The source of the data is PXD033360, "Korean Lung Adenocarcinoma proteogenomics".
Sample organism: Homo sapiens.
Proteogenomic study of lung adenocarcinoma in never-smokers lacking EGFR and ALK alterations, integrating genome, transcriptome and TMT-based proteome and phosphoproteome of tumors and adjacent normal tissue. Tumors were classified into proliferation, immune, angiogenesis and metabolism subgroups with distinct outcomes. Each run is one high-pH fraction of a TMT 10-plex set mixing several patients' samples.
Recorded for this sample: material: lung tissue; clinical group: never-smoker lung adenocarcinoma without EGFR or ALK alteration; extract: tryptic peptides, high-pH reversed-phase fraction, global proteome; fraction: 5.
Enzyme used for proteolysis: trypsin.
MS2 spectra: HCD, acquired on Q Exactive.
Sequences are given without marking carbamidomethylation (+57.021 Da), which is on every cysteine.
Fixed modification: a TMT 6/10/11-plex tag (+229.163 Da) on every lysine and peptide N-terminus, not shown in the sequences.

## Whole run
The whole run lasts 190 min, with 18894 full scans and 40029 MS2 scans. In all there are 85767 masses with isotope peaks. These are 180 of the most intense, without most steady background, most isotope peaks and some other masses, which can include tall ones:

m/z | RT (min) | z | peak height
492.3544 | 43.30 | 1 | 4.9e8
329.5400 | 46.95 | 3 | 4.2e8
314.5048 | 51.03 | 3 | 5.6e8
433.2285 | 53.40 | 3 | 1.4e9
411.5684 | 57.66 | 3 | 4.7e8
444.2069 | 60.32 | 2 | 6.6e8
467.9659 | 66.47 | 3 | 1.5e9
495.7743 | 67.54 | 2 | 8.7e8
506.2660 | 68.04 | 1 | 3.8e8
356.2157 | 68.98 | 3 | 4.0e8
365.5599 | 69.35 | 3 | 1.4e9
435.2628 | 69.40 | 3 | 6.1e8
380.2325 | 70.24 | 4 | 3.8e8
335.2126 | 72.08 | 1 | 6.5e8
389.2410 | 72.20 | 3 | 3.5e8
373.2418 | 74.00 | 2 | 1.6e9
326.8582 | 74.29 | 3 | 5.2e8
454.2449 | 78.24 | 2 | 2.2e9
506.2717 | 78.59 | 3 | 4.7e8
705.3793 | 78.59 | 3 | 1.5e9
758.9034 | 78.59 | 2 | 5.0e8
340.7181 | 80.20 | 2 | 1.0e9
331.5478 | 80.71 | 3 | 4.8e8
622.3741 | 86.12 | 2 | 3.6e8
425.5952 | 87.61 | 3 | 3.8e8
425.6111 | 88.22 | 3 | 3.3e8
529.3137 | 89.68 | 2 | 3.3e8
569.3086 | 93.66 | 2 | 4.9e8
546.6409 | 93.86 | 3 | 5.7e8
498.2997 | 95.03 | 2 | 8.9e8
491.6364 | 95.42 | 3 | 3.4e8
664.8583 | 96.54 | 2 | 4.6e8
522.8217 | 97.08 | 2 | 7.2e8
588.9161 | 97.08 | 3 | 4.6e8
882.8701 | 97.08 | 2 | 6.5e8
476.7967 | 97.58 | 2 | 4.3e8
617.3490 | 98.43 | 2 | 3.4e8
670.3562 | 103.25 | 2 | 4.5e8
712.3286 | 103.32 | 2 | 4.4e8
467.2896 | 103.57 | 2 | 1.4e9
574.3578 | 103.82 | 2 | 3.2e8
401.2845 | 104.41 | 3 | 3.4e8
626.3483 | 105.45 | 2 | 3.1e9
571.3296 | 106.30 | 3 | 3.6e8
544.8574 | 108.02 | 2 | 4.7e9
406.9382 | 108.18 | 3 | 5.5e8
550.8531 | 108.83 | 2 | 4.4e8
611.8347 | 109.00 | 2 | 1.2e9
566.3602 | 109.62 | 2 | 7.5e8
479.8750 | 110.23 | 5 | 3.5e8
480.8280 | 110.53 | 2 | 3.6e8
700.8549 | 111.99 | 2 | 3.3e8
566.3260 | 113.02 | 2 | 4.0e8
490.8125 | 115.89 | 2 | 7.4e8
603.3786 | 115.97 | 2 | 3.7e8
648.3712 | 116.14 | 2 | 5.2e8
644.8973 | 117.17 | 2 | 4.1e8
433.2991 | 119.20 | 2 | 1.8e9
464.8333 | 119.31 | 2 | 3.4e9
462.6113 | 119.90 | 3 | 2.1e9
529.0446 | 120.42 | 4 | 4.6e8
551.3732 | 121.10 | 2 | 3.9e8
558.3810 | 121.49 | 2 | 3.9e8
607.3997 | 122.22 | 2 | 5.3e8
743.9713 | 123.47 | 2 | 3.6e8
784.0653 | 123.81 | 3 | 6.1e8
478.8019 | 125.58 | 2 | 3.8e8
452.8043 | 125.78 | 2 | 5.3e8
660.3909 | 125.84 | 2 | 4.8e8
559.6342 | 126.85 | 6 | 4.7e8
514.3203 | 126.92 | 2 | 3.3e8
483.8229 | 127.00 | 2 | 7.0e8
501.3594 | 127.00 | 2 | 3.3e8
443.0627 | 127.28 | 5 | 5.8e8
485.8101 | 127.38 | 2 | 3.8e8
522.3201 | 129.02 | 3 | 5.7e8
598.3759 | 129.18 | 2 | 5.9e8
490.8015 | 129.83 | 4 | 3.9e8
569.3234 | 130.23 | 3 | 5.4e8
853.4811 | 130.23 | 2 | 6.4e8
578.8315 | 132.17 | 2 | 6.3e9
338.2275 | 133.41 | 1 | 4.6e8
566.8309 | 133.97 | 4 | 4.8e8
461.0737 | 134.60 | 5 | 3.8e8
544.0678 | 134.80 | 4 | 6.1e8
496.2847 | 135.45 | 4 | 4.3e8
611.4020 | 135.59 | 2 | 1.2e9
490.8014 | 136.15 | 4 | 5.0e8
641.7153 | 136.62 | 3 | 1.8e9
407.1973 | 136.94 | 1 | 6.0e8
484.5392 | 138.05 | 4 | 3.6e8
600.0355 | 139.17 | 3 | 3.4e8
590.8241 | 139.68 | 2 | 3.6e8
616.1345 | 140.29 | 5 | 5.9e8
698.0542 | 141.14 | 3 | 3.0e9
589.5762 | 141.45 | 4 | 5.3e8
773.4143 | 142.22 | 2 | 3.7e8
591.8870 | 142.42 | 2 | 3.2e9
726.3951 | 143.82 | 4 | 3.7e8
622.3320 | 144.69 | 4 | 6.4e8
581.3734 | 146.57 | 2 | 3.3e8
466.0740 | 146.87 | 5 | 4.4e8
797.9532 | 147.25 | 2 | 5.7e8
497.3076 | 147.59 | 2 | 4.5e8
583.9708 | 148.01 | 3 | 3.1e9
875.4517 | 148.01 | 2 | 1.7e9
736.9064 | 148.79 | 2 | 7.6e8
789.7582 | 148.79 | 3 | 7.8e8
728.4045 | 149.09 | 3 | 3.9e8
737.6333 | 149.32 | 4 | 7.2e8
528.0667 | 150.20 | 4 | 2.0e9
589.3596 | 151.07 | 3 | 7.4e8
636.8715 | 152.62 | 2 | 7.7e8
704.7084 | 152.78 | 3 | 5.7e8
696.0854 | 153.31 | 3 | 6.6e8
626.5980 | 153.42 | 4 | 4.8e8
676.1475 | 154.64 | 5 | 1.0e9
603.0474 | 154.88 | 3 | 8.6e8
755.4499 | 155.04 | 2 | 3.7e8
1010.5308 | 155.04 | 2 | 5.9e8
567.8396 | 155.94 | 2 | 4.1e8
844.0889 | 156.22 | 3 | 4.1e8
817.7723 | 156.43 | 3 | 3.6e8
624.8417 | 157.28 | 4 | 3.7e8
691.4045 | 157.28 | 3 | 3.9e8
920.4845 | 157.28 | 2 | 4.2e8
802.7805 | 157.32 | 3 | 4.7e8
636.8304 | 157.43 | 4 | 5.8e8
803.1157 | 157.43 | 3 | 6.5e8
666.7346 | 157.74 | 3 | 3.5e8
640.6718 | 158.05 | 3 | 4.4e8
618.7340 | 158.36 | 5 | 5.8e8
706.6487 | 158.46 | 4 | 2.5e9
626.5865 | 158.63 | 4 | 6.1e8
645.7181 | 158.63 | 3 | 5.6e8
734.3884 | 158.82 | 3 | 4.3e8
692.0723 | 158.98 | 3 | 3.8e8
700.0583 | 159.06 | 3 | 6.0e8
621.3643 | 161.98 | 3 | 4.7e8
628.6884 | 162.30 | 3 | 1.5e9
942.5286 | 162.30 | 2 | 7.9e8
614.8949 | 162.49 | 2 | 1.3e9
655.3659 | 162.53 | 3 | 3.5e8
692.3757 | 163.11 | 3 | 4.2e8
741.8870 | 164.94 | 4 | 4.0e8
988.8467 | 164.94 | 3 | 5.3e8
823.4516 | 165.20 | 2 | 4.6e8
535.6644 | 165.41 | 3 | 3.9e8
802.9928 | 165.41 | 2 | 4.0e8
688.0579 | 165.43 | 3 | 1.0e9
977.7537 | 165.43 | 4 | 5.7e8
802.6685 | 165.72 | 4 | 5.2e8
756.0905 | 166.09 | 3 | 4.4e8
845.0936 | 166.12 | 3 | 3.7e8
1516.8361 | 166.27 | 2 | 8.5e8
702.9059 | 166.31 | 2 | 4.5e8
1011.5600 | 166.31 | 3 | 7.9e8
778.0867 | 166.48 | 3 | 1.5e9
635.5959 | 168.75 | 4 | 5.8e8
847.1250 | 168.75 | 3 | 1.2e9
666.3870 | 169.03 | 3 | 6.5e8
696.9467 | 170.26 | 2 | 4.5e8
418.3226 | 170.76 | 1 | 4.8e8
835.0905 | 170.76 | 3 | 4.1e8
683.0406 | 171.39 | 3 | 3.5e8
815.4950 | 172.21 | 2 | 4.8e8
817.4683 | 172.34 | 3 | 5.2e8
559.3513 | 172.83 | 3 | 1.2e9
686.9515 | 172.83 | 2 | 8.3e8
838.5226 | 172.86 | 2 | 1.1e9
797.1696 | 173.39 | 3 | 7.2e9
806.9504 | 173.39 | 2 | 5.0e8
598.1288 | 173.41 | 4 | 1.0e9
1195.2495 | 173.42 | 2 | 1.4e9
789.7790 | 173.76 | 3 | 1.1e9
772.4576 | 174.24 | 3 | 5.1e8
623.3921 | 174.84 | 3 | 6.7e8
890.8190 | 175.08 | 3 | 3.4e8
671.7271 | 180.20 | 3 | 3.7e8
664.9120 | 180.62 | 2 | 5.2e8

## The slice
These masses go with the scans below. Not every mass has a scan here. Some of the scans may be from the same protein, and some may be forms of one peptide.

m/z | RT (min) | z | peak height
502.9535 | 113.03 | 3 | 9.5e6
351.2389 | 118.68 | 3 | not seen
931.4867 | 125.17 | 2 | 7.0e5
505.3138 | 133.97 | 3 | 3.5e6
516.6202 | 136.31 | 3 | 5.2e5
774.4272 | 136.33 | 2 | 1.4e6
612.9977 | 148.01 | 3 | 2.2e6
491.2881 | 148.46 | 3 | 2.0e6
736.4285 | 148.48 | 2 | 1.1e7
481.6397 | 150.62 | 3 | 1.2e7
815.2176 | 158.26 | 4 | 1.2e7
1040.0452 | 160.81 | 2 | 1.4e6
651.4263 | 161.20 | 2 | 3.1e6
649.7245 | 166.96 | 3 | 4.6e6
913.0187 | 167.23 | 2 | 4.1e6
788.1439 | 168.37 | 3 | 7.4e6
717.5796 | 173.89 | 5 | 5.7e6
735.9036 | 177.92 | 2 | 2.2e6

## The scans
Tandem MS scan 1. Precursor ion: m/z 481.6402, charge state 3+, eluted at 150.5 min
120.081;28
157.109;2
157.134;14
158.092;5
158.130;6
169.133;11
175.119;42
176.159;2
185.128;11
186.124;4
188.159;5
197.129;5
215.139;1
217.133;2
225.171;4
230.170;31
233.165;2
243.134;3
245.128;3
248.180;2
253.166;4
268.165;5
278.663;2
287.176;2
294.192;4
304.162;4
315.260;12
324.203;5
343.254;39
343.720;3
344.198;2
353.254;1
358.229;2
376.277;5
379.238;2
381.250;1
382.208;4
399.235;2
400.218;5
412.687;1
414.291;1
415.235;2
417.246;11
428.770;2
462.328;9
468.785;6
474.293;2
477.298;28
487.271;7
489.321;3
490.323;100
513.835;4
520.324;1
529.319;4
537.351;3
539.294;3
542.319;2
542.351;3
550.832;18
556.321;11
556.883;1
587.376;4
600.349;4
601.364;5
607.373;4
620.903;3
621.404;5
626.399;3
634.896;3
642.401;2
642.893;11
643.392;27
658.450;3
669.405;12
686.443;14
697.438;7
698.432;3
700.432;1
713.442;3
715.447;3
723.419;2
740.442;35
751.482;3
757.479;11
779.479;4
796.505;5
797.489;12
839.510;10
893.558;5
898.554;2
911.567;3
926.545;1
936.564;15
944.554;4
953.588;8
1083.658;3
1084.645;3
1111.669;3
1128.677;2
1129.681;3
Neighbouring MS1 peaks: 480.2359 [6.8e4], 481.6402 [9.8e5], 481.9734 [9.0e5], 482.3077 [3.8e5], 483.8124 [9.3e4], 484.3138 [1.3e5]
Best match: LFPVAIRLER 99%
Protein: Cytochrome P450 3A5 (CYP3A5, P20815)
Assignments: 120.081 immonium F | 157.109 y1-H2O+ | 157.134 internal AI-CO | 158.092 y1-NH3+ | 169.133 internal PV-CO | 175.119 y1+ | 185.128 internal AI | 197.129 internal PV | 215.139 internal LE-CO | 217.133 internal FP-CO | 230.170 whole tag | 243.134 internal LE | 245.128 internal FP | 268.165 internal PVA | 278.663 y4-NH3++ | 287.176 y4++ | 304.162 y2+ | 315.260 a1+ | 343.254 b1+ | 343.720 y5++ | 344.198 internal FPV | 379.238 y6++ | 381.250 internal PVAI | 399.235 y3-H2O+ | 400.218 y3-NH3+ | 415.235 internal FPVA | 417.246 y3+ | 428.770 y7++ | 462.328 a2+ | 468.785 y8-NH3++ | 477.298 y8++ | 490.323 b2+ | 513.835 b7++ | 537.351 internal PVAIR | 542.319 y9-NH3++ | 550.832 y9++ | 556.321 y4-NH3+ | 587.376 b3+ | 634.896 b9++ | 658.450 a4+ | 669.405 y5-NH3+ | 686.443 b4+ | 740.442 y6-NH3+ | 757.479 b5+ | 839.510 y7-NH3+ | 936.564 y8-NH3+ | 953.588 y8+

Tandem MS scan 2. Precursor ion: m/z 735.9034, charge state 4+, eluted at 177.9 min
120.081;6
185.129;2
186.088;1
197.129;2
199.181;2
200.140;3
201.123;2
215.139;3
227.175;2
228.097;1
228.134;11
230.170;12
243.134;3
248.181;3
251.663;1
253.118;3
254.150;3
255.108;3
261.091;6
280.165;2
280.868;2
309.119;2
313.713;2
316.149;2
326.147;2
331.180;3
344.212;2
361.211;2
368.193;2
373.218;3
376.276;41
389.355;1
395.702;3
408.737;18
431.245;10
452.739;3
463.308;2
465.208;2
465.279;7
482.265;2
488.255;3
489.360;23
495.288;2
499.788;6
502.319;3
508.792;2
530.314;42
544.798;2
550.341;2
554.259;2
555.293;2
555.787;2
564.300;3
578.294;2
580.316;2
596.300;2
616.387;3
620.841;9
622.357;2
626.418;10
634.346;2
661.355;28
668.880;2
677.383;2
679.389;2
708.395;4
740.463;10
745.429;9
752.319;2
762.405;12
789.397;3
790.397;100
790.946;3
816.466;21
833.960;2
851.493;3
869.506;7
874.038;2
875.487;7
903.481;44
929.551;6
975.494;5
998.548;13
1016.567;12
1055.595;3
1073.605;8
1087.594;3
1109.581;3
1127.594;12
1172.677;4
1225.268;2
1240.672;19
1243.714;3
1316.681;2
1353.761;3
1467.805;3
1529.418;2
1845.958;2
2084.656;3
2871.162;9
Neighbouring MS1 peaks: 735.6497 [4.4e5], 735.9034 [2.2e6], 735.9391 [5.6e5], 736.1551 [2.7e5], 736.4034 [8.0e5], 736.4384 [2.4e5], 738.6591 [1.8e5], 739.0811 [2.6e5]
Best match: NSVMELIANGTLNILEEENHIK as its M+1 isotope 95%
Protein: Exportin-5 (XPO5, Q9HAV4)
Assignments: 185.129 internal IA | 186.088 internal AN | 197.129 internal TL-H2O | 199.181 internal LI-CO | 200.140 internal LN-CO | 215.139 internal TL | 227.175 internal LI | 228.134 internal LN | 230.170 whole tag | 243.134 internal EL | 261.091 internal ME | 313.713 y3++ | 344.212 b1+ | 376.276 y1+ | 431.245 b2+ | 489.360 y2+ | 502.319 a3+ | 530.314 b3+ | 555.293 y7-H2O++ | 555.787 y7-NH3++ | 564.300 y7++ | 620.841 y8++ | 626.418 y3+ | 661.355 b4+ | 677.383 y9++ | 740.463 y4+ | 762.405 a5+ | 790.397 b5+ | 790.946 y11++ | 851.493 y5-H2O+ | 869.506 y5+ | 875.487 a6+ | 903.481 b6+ | 998.548 y6+ | 1016.567 b7+ | 1087.594 b8+ | 1109.581 y7-H2O+ | 1127.594 y7+ | 1240.672 y8+ | 1353.761 y9+ | 1467.805 y10+

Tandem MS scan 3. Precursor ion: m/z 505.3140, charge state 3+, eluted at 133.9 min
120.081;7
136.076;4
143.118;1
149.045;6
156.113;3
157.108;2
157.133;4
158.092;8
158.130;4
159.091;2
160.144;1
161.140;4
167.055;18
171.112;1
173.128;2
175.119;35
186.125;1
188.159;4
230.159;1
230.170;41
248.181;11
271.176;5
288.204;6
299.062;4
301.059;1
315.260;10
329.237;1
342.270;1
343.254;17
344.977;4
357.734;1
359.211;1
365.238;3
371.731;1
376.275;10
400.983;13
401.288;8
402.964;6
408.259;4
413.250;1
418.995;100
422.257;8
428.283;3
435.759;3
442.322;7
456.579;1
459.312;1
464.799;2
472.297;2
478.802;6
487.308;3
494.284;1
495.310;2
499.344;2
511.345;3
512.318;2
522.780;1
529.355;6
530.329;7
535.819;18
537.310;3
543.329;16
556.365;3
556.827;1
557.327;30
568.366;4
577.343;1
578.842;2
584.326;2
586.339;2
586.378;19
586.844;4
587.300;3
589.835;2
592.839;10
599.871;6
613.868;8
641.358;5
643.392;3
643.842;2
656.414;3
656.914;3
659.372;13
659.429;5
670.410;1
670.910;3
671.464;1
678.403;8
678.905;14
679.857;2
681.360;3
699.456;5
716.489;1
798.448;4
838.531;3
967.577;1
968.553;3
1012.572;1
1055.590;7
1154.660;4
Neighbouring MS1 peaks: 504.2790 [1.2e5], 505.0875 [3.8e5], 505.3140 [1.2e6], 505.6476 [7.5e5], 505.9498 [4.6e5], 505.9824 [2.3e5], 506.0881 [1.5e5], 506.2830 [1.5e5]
Best match: IVSGLREEILR 99%
Protein: KICSTOR complex protein SZT2 (SZT2, Q5T011)
Assignments: 157.108 y1-H2O+ | 158.092 y1-NH3+ | 175.119 y1+ | 230.170 whole tag | 271.176 y2-NH3+ | 288.204 y2+ | 315.260 a1+ | 343.254 b1+ | 401.288 y3+ | 428.283 b6++ | 442.322 b2+ | 511.345 b3-H2O+ | 512.318 y4-H2O+ | 529.355 b3+ | 530.329 y4+ | 557.327 b8++ | 568.366 b4-H2O+ | 577.343 y10-H2O++ | 586.339 y10++ | 586.378 b4+ | 586.844 y10++ isotope | 613.868 b9++ | 641.358 y5-H2O+ | 659.372 y5+ | 670.410 b10++ | 671.464 a5+ | 699.456 b5+ | 798.448 y6-NH3+ | 838.531 b6-NH3+ | 967.577 b7-NH3+ | 968.553 y8-NH3+ | 1055.590 y9-NH3+ | 1154.660 y10-NH3+

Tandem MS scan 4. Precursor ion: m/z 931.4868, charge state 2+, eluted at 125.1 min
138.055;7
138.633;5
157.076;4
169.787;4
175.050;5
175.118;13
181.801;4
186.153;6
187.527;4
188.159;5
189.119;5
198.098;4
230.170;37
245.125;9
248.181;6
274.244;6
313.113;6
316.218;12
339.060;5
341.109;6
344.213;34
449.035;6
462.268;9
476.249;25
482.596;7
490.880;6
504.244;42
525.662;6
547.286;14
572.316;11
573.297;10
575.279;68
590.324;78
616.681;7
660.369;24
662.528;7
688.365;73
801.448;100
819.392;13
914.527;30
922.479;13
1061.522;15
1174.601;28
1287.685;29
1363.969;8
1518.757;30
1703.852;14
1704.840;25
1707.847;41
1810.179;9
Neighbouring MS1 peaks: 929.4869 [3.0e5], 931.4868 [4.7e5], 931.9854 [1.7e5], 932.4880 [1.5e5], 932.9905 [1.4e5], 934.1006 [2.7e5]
Best match: NCAILIENDQSISR 99%
Protein: Nibrin (NBN, O60934)
Assignments: 175.118 y1+ | 230.170 whole tag | 245.125 y2-NH3+ | 316.218 a1+ | 344.213 b1+ | 462.268 y4+ | 476.249 a2+ | 504.244 b2+ | 547.286 a3+ | 572.316 y5-H2O+ | 573.297 y5-NH3+ | 575.279 b3+ | 590.324 y5+ | 660.369 a4+ | 688.365 b4+ | 801.448 b5+ | 819.392 y7+ | 914.527 b6+ | 922.479 prec-H2O++ | 1061.522 y9+ | 1174.601 y10+ | 1287.685 y11+ | 1518.757 y13+

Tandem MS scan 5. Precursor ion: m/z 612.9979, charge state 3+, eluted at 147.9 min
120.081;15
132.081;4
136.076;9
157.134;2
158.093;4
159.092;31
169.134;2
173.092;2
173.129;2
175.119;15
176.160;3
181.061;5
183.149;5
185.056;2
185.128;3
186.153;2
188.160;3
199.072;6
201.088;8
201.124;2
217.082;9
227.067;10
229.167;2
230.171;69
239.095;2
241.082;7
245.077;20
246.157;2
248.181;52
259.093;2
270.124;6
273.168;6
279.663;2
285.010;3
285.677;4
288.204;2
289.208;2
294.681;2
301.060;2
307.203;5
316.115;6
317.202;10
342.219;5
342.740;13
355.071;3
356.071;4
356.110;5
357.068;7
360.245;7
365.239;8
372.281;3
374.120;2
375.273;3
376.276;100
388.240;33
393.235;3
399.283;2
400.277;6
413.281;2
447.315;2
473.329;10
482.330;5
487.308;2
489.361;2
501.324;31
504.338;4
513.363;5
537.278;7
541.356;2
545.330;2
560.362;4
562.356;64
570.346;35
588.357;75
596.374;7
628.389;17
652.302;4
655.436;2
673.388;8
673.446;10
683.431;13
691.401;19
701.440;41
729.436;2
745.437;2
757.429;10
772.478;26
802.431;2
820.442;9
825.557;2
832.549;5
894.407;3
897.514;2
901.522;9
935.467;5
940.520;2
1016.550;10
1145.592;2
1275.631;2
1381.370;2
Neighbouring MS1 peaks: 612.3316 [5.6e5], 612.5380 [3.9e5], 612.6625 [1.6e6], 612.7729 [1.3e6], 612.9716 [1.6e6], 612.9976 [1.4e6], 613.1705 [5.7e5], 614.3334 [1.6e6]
Best match: SAISLAEDEEWK as its M+1 isotope 50% / SAISIAEDEEWK as its M+1 isotope 50%
Protein: Cytochrome P450 3A5 (CYP3A5, P20815) (or a close relative)
Assignments for the leading candidate: 157.134 internal AI-CO | 159.092 immonium W | 173.092 internal AE-CO | 173.129 internal IS-CO | 185.128 internal AI | 201.088 internal AE | 201.124 internal IS | 217.082 internal ED-CO | 227.067 internal ED-H2O | 230.171 whole tag | 241.082 internal EE-H2O | 245.077 internal ED | 259.093 internal EE | 273.168 y2-NH3++ | 289.208 a1+ | 316.115 internal AED | 317.202 b1+ | 356.110 internal EDE-H2O | 360.245 a2+ | 374.120 internal EDE | 376.276 y1+ | 388.240 b2+ | 473.329 a3+ | 501.324 b3+ | 545.330 y2-NH3+ | 560.362 a4+ | 562.356 y2+ | 570.346 b4-H2O+ | 588.357 b4+ | 673.388 y3-H2O+ | 673.446 a5+ | 683.431 b5-H2O+ | 691.401 y3+ | 701.440 b5+ | 772.478 b6+ | 802.431 y4-H2O+ | 820.442 y4+ | 901.522 b7+ | 935.467 y5+ | 1016.550 b8+ | 1145.592 b9+

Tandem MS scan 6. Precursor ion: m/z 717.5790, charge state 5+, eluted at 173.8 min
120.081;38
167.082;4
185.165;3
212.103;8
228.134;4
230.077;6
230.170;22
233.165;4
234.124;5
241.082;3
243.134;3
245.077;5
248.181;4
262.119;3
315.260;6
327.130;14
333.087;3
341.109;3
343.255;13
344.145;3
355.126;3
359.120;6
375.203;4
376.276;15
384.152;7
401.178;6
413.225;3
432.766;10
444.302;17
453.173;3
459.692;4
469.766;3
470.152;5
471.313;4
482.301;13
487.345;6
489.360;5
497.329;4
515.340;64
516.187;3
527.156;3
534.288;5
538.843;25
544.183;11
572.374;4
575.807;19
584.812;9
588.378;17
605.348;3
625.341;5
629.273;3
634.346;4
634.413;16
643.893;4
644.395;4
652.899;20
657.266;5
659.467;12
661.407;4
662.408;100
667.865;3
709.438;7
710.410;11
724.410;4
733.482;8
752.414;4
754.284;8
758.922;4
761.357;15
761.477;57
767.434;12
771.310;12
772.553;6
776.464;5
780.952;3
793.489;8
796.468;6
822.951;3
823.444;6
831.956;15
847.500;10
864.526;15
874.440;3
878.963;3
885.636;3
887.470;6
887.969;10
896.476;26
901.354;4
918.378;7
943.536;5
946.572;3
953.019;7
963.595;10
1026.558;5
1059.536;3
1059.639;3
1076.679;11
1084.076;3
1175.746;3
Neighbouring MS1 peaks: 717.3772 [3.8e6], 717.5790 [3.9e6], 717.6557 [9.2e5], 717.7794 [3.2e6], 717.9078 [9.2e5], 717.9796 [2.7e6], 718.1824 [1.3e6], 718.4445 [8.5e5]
Best match: ITAFVPNDGCLNFIEENDEVLVAGFGRK as its M+1 isotope 90% / ITAFVPNDGCLN(deam)FIEENDEVLVAGFGRK 5%
Protein: Small ribosomal subunit protein uS12 (RPS23, P62266)
Assignments for the leading candidate: 120.081 immonium F | 212.103 internal PN | 228.134 internal LN | 230.077 internal ND | 230.170 whole tag | 234.124 internal NF-CO | 243.134 internal IE | 245.077 internal DE | 262.119 internal NF | 315.260 a1+ | 327.130 internal PND | 333.087 internal DGC | 341.109 internal END-H2O | 343.255 b1+ | 344.145 internal DEV | 359.120 internal END | 375.203 internal LNF | 376.276 y1+ | 384.152 internal PNDG | 432.766 y6++ | 444.302 b2+ | 482.301 y7++ | 487.345 a3+ | 497.329 b3-H2O+ | 515.340 b3+ | 538.843 y8++ | 544.183 internal PNDGC | 572.374 y3-NH3+ | 588.378 y9++ | 634.413 a4+ | 643.893 y10-H2O++ | 644.395 b4-H2O+ | 652.899 y10++ | 657.266 internal PNDGCL | 662.408 b4+ | 710.410 y11++ | 733.482 a5+ | 758.922 y12-NH3++ | 761.477 b5+ | 767.434 y12++ | 776.464 y5-NH3+ | 793.489 y5+ | 822.951 y13-H2O++ | 823.444 y13-NH3++ | 831.956 y13++ | 847.500 y6-NH3+ | 864.526 y6+ | 887.470 y14-H2O++ | 887.969 y14-NH3++ | 896.476 y14++ | 946.572 y7-NH3+ | 953.019 y15++ | 963.595 y7+ | 1026.558 y16++ | 1076.679 y8+ | 1175.746 y9+

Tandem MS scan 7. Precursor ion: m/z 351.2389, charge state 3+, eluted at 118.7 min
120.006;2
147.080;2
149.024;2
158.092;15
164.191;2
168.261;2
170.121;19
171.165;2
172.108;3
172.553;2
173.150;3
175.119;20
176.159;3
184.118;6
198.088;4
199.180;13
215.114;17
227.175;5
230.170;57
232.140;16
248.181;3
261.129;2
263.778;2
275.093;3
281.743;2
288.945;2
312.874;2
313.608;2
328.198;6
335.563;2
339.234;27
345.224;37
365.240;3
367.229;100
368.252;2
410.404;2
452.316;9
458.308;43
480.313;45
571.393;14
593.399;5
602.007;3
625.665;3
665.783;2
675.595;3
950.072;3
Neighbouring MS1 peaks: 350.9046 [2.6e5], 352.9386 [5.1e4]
Best match: HLLLLGR as its M+1 isotope 99%
Protein: KICSTOR complex protein SZT2 (SZT2, Q5T011)
Assignments: 158.092 y1-NH3+ | 175.119 y1+ | 184.118 b1++ | 199.180 internal LL-CO | 215.114 y2-NH3+ | 227.175 internal LL | 230.170 whole tag | 232.140 y2+ | 328.198 y3-NH3+ | 339.234 a1+ | 345.224 y3+ | 367.229 b1+ | 452.316 a2+ | 458.308 y4+ | 480.313 b2+ | 571.393 y5+ | 593.399 b3+

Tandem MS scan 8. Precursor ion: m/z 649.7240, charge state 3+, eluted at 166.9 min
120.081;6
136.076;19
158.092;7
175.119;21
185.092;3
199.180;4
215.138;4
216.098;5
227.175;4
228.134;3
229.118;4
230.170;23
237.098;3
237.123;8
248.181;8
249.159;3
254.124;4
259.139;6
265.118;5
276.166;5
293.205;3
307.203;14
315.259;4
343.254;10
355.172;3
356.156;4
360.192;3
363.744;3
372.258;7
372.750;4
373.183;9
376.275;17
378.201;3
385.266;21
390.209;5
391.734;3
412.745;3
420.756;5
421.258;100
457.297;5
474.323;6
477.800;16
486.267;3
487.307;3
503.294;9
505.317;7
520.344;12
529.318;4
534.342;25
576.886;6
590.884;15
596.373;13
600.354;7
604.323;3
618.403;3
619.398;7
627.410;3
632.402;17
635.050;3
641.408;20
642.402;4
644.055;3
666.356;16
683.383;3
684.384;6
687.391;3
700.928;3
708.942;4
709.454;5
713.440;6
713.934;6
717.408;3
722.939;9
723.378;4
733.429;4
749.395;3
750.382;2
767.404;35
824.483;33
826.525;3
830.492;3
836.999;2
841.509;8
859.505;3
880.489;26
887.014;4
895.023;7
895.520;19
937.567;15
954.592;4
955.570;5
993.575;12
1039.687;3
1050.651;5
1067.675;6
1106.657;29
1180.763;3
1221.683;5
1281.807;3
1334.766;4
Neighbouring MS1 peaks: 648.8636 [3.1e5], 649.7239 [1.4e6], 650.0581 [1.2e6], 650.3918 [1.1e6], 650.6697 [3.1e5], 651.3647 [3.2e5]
Best match: INRLDLLITYLNTR 99%
Protein: Caspase-8 (CASP8, Q14790)
Assignments: 136.076 immonium Y | 158.092 y1-NH3+ | 175.119 y1+ | 199.180 internal LL-CO | 215.138 internal IT | 216.098 internal NT | 227.175 internal LL | 228.134 internal LN | 229.118 internal LD | 230.170 whole tag | 237.123 internal TY-CO | 259.139 y2-NH3+ | 265.118 internal TY | 276.166 y2+ | 307.203 b3++ | 315.259 a1+ | 343.254 b1+ | 360.192 internal ITY-H2O | 363.744 b4++ | 373.183 y3-NH3+ | 378.201 internal ITY | 390.209 y3+ | 412.745 b5-NH3++ | 421.258 b5++ | 457.297 b2+ | 477.800 b6++ | 486.267 y4-NH3+ | 503.294 y4+ | 534.342 b7++ | 590.884 b8++ | 596.373 b3-NH3+ | 632.402 b9-H2O++ | 641.408 b9++ | 644.055 prec-NH3+++ | 666.356 y5+ | 709.454 b4-NH3+ | 713.934 b10-H2O++ | 722.939 b10++ | 749.395 y6-H2O+ | 750.382 y6-NH3+ | 767.404 y6+ | 824.483 b5-NH3+ | 841.509 b5+ | 880.489 y7+ | 937.567 b6-NH3+ | 954.592 b6+ | 993.575 y8+ | 1039.687 a7+ | 1050.651 b7-NH3+ | 1067.675 b7+ | 1106.657 y9+ | 1180.763 b8+ | 1221.683 y10+ | 1281.807 b9+ | 1334.766 y11+

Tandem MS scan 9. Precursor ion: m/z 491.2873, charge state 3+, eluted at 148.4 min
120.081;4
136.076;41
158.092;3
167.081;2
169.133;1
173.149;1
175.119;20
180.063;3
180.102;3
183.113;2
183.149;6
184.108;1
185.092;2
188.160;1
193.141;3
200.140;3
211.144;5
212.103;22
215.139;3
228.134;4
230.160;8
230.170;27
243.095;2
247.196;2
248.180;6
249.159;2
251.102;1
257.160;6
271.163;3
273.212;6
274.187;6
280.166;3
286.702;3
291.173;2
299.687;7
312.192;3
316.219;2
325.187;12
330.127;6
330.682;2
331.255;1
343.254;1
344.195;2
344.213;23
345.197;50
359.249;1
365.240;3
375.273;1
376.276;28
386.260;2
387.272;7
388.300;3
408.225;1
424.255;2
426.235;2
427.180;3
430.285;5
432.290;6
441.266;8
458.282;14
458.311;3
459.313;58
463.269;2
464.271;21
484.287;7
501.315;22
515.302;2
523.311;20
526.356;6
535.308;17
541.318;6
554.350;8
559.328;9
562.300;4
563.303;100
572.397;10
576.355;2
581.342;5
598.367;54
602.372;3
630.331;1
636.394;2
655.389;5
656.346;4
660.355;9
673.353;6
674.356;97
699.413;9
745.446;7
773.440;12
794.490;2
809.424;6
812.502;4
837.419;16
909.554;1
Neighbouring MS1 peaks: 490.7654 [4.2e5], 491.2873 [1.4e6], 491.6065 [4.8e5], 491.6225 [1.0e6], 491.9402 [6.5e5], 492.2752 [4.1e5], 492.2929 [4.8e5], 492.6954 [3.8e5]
Best match: DFAPLTPNIVR 99%
Protein: Protein VAC14 homolog (VAC14, Q08AM6)
Assignments: 120.081 immonium F | 158.092 y1-NH3+ | 175.119 y1+ | 230.170 whole tag | 257.160 y2-NH3+ | 274.187 y2+ | 291.173 y5-NH3++ | 299.687 y5++ | 312.192 internal PLT | 325.187 internal PNI | 345.197 b1+ | 387.272 y3+ | 424.255 internal PNIV | 426.235 internal LTPN | 464.271 a2+ | 484.287 y4-NH3+ | 501.315 y4+ | 535.308 a3+ | 563.303 b3+ | 581.342 y5-NH3+ | 598.367 y5+ | 660.355 b4+ | 699.413 y6+ | 745.446 a5+ | 773.440 b5+ | 794.490 y7-H2O+ | 812.502 y7+ | 909.554 y8+

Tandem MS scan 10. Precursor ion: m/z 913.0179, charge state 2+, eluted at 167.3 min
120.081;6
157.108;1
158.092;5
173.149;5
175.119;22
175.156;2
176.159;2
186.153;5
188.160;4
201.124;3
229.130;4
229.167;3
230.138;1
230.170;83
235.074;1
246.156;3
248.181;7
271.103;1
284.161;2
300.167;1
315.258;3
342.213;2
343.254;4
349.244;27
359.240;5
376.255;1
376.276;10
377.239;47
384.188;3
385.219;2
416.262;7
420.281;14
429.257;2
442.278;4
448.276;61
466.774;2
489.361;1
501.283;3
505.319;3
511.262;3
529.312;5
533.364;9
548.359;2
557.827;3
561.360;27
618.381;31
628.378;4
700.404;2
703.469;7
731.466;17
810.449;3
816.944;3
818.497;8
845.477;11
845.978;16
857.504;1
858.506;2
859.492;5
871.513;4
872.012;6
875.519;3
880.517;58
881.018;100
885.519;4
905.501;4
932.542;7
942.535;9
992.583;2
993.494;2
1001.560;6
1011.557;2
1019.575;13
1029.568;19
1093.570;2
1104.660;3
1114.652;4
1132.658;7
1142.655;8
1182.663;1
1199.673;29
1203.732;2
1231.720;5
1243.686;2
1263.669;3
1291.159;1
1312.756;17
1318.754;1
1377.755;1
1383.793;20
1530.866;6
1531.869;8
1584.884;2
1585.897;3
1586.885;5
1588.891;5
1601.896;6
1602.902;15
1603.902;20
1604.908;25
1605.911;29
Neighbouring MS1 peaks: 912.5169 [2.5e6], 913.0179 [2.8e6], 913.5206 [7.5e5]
Best match: FALGLSGGSLVSM(ox)LAR as its M+1 isotope 99%
Protein: 6-phosphogluconolactonase (PGLS, O95336)
Assignments: 120.081 immonium F | 157.108 y1-H2O+ | 158.092 y1-NH3+ | 175.119 y1+ | 229.130 y2-NH3+ | 230.170 whole tag | 246.156 y2+ | 342.213 y3-NH3+ | 349.244 a1+ | 359.240 y3+ | 377.239 b1+ | 420.281 a2+ | 442.278 y4-CH4SO+ | 448.276 b2+ | 529.312 y5-CH4SO+ | 533.364 a3+ | 561.360 b3+ | 618.381 b4+ | 628.378 y6-CH4SO+ | 703.469 a5+ | 731.466 b5+ | 818.497 b6+ | 857.504 b7-H2O+ | 858.506 b7-H2O+ isotope | 875.519 b7+ | 880.517 prec-CH4SO++ | 881.018 prec-CH4SO++ isotope | 885.519 y9-CH4SO+ | 932.542 b8+ | 942.535 y10-CH4SO+ | 1001.560 b9-H2O+ | 1019.575 b9+ | 1029.568 y11-CH4SO+ | 1093.570 y11+ | 1104.660 a10+ | 1114.652 b10-H2O+ | 1132.658 b10+ | 1142.655 y12-CH4SO+ | 1199.673 y13-CH4SO+ | 1203.732 a11+ | 1231.720 b11+ | 1263.669 y13+ | 1312.756 y14-CH4SO+ | 1318.754 b12+ | 1383.793 y15-CH4SO+

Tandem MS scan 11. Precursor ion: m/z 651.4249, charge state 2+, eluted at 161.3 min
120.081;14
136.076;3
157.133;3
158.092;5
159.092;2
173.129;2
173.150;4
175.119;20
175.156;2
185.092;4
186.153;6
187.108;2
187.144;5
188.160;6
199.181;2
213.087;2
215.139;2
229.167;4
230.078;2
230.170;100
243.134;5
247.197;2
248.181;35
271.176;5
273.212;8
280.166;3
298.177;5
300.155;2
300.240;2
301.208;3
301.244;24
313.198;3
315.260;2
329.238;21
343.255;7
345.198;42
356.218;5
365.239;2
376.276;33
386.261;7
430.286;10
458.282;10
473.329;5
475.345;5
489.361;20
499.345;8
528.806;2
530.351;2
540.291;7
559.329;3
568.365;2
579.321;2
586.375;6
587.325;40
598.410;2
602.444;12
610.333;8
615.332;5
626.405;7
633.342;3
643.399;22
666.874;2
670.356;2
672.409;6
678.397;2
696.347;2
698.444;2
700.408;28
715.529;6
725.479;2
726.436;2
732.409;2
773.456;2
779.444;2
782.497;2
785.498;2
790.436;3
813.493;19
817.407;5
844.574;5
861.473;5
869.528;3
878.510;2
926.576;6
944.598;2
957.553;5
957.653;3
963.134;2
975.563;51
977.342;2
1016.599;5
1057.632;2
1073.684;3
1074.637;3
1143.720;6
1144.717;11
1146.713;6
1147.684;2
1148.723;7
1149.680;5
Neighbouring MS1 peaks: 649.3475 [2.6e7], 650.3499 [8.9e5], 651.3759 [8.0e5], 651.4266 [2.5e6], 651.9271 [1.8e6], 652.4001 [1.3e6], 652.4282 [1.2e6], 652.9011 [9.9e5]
Best match: DIELLLK 85% / DLELIIK 10%
Protein: Symplekin (SYMPK, Q92797) (or a close relative)
Assignments for the leading candidate: 230.170 whole tag | 345.198 b1+ | 356.218 internal IEL | 376.276 y1+ | 430.286 a2+ | 458.282 b2+ | 489.361 y2+ | 559.329 a3+ | 587.325 b3+ | 602.444 y3+ | 672.409 a4+ | 700.408 b4+ | 715.529 y4+ | 785.498 a5+ | 813.493 b5+ | 844.574 y5+ | 926.576 b6+ | 957.653 y6+

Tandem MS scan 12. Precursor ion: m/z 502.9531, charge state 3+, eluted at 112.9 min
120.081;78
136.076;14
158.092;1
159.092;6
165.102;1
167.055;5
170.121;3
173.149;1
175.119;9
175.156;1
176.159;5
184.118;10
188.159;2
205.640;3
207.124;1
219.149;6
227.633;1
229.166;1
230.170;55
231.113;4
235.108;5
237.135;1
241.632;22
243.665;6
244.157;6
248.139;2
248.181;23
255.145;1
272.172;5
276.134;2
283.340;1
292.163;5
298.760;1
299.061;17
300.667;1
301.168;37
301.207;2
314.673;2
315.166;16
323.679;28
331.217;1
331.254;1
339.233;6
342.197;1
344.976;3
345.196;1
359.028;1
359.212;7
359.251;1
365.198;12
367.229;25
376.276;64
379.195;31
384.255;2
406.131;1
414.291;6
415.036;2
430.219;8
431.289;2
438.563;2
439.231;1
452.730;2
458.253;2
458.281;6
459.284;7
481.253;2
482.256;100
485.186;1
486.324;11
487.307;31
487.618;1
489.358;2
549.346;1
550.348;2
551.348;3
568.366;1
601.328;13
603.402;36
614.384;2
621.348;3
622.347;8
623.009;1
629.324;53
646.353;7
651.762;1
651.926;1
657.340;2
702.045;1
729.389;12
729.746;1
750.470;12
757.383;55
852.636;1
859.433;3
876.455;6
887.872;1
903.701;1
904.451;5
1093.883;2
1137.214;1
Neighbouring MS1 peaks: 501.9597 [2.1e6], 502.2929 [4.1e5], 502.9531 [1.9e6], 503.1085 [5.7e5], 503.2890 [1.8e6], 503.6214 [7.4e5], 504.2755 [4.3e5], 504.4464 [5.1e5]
Best match: HDFQFVQK 98%
Protein: Dipeptidyl peptidase 9 (DPP9, Q86TI2)
Assignments: 120.081 immonium F | 184.118 b1++ | 230.170 whole tag | 241.632 b2++ | 244.157 y2-NH3++ | 248.139 internal FQ-CO | 276.134 internal FQ | 315.166 b3++ | 339.233 a1+ | 359.251 y1-NH3+ | 367.229 b1+ | 376.276 y1+ | 379.195 b4++ | 452.730 b5++ | 482.256 b2+ | 486.324 y2-H2O+ | 487.307 y2-NH3+ | 601.328 a3+ | 603.402 y3+ | 629.324 b3+ | 729.389 a4+ | 750.470 y4+ | 757.383 b4+ | 876.455 a5+ | 904.451 b5+

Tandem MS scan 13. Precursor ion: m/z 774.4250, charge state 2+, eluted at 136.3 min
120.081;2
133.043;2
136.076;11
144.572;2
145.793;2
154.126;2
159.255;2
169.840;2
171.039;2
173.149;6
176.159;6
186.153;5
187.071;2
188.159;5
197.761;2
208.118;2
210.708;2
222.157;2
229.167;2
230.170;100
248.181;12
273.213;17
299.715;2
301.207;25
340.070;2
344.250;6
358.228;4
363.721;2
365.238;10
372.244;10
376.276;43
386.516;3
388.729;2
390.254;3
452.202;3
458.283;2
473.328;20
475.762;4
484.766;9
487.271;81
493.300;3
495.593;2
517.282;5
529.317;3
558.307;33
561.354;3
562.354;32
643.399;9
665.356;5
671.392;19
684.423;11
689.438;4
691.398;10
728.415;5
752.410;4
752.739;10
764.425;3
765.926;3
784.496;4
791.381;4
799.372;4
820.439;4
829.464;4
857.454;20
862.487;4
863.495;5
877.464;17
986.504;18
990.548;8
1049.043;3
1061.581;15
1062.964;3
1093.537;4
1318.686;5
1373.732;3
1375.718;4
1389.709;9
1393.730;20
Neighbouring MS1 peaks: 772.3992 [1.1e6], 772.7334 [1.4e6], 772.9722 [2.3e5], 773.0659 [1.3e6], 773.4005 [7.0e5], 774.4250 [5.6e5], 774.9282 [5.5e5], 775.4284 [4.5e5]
Best match: AADALGEEWK 99%
Protein: Small ribosomal subunit protein eS6 (RPS6, P62753)
Assignments: 187.071 internal AD | 230.170 whole tag | 273.213 a1+ | 301.207 b1+ | 344.250 a2+ | 372.244 b2+ | 376.276 y1+ | 487.271 b3+ | 558.307 b4+ | 562.354 y2+ | 643.399 a5+ | 671.392 b5+ | 691.398 y3+ | 728.415 b6+ | 820.439 y4+ | 829.464 a7+ | 857.454 b7+ | 877.464 y5+ | 986.504 b8+ | 990.548 y6+ | 1061.581 y7+

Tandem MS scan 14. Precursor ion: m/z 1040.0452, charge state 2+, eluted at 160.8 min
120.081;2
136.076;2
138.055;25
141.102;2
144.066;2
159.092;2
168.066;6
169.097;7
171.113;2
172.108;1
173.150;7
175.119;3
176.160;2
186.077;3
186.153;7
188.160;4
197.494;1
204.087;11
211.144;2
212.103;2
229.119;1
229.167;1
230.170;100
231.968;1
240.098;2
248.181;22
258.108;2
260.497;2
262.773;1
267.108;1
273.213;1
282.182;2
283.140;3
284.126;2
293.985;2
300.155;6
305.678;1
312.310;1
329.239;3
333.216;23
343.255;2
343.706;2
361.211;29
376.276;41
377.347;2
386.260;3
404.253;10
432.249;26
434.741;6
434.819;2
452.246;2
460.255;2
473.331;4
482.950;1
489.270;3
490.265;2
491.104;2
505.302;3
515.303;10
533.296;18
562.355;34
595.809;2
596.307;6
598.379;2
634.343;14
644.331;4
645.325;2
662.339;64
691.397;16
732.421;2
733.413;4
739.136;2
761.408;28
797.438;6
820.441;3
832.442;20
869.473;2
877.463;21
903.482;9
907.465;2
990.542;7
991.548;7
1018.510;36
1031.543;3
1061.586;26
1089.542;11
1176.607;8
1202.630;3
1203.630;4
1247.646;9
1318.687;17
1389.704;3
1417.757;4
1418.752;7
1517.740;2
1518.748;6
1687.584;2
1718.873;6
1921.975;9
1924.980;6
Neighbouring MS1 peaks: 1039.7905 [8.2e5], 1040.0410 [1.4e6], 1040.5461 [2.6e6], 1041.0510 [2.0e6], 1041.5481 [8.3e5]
Relative to scan 13, the neutral mass is about 531.24 Da heavier. The peaks in common include scan 13's y1+, y2+, y3+, y4+, y5+, y6+ and y7+. Moved by the same mass: scan 13's b1+ to 832.442 (b6+ here), b2+ to 903.482 (b7+ here), b3+ to 1018.510 (b8+ here), b4+ to 1089.542 (b9+ here), b5+ to 1202.630 (b10+ here).
Best match: MATEVAADALGEEWK 99%
Protein: Small ribosomal subunit protein eS6 (RPS6, P62753)
Assignments: 159.092 immonium W | 171.113 internal VA | 229.119 internal EV | 230.170 whole tag | 258.108 internal AAD | 300.155 internal EVA | 333.216 a1+ | 361.211 b1+ | 376.276 y1+ | 404.253 a2+ | 432.249 b2+ | 505.302 a3+ | 533.296 b3+ | 562.355 y2+ | 634.343 a4+ | 644.331 b4-H2O+ | 662.339 b4+ | 691.397 y3+ | 733.413 a5+ | 761.408 b5+ | 820.441 y4+ | 832.442 b6+ | 877.463 y5+ | 903.482 b7+ | 990.542 y6+ | 991.548 y6+ isotope | 1018.510 b8+ | 1031.543 prec-NH3++ | 1061.586 y7+ | 1089.542 b9+ | 1176.607 y8+ | 1202.630 b10+ | 1203.630 b10+ isotope | 1247.646 y9+ | 1318.687 y10+ | 1417.757 y11+ | 1418.752 y11+ isotope | 1517.740 b13+ | 1718.873 y14+

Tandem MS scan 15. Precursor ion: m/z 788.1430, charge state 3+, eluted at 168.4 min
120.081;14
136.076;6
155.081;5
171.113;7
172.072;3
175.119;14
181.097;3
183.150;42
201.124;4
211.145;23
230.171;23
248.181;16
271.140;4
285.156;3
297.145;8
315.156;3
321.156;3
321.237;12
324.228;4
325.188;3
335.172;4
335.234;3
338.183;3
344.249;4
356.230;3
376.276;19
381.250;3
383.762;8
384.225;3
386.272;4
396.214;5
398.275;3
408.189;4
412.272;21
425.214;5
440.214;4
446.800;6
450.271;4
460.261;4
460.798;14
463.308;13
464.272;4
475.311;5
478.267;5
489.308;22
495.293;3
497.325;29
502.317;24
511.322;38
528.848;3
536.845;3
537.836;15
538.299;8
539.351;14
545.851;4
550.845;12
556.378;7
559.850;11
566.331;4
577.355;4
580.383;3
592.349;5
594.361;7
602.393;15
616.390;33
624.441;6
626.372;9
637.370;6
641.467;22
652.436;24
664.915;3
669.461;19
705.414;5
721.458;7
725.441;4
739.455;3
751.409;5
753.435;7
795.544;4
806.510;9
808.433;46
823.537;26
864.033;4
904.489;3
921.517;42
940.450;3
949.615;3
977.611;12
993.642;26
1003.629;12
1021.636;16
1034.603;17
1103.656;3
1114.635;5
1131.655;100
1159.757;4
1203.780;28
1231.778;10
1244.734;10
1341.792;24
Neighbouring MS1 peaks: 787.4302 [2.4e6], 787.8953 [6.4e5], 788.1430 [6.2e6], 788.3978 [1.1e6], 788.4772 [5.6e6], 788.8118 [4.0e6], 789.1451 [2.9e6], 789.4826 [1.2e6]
Best match: RLGIPGPTPLPLLGNVLSYR 99%
Protein: Cytochrome P450 3A5 (CYP3A5, P20815)
Assignments: 136.076 immonium Y | 155.081 internal PG | 171.113 internal LG | 172.072 internal GN | 175.119 y1+ | 183.150 internal IP-CO | 201.124 internal LS | 211.145 internal IP | 230.171 whole tag | 271.140 internal GNV | 285.156 internal LGN | 321.156 y2-NH3+ | 324.228 internal LPL | 325.188 internal GIPG | 335.234 b4++ | 338.183 y2+ | 381.250 internal LGIP | 383.762 b5++ | 384.225 internal LGNV | 386.272 b1+ | 408.189 y3-NH3+ | 412.272 b6++ | 425.214 y3+ | 460.798 b7++ | 495.293 internal PLLGN | 502.317 b8-H2O++ | 511.322 b8++ | 538.299 y4+ | 539.351 b3-NH3+ | 550.845 b9-H2O++ | 556.378 b3+ | 559.850 b9++ | 566.331 y10++ | 594.361 internal PLLGNV | 616.390 b10++ | 637.370 y5+ | 641.467 a4+ | 652.436 b4-NH3+ | 664.915 b11++ | 669.461 b4+ | 721.458 b12++ | 751.409 y6+ | 795.544 a6+ | 806.510 b14++ | 808.433 y7+ | 823.537 b6+ | 904.489 y8-NH3+ | 921.517 y8+ | 993.642 a8+ | 1003.629 b8-H2O+ | 1021.636 b8+ | 1034.603 y9+ | 1114.635 y10-NH3+ | 1131.655 y10+ | 1203.780 a10+ | 1231.778 b10+ | 1244.734 y11+ | 1341.792 y12+

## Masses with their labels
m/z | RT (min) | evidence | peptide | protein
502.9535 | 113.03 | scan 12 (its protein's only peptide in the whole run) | HDFQFVQK | DPP9 (rests on one peptide)
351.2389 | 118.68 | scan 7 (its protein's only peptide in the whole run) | HLLLLGR as its M+1 isotope | SZT2 (rests on one peptide)
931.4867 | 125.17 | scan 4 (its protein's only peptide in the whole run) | NCAILIENDQSISR | NBN (rests on one peptide)
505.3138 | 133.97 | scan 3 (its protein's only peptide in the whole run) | IVSGLREEILR | SZT2 (rests on one peptide)
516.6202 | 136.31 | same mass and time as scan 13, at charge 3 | AADALGEEWK | RPS6
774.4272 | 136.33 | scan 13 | AADALGEEWK | RPS6
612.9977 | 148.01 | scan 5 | SAISLAEDEEWK as its M+1 isotope (I or L uncertain) | CYP3A5 (or a close relative)
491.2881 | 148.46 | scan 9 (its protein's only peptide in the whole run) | DFAPLTPNIVR | VAC14 (rests on one peptide)
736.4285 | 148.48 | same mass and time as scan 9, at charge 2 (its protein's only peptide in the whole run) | DFAPLTPNIVR | VAC14 (rests on one peptide)
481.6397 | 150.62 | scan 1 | LFPVAIRLER | CYP3A5
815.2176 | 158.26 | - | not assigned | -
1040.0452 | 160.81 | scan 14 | MATEVAADALGEEWK | RPS6
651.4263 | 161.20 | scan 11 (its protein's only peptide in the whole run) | DIELLLK | SYMPK (or a close relative) (rests on one peptide)
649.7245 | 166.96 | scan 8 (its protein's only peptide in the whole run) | INRLDLLITYLNTR | CASP8 (rests on one peptide)
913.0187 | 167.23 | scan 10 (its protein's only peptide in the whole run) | FALGLSGGSLVSM(ox)LAR as its M+1 isotope | PGLS (rests on one peptide)
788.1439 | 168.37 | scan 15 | RLGIPGPTPLPLLGNVLSYR | CYP3A5
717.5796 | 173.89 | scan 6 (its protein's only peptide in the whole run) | ITAFVPNDGCLNFIEENDEVLVAGFGRK as its M+1 isotope | RPS23 (rests on one peptide)
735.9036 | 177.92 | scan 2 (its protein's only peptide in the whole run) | NSVMELIANGTLNILEEENHIK as its M+1 isotope | XPO5 (rests on one peptide)

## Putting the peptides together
- Scans 1, 5 and 15: 3 peptides of Cytochrome P450 3A5 (CYP3A5, P20815). These scans cover residues 35-54, 116-127 and 366-375 of its 502 residues. 1 of the peptides could also come from a close relative.
- Scans 3 and 7: 2 peptides of KICSTOR complex protein SZT2 (SZT2, Q5T011). These scans cover residues 680-690 and 2607-2613 of its 3432 residues.
- Scans 13 and 14: 2 peptides of Small ribosomal subunit protein eS6 (RPS6, P62753). These scans cover residues 32-46 of its 249 residues.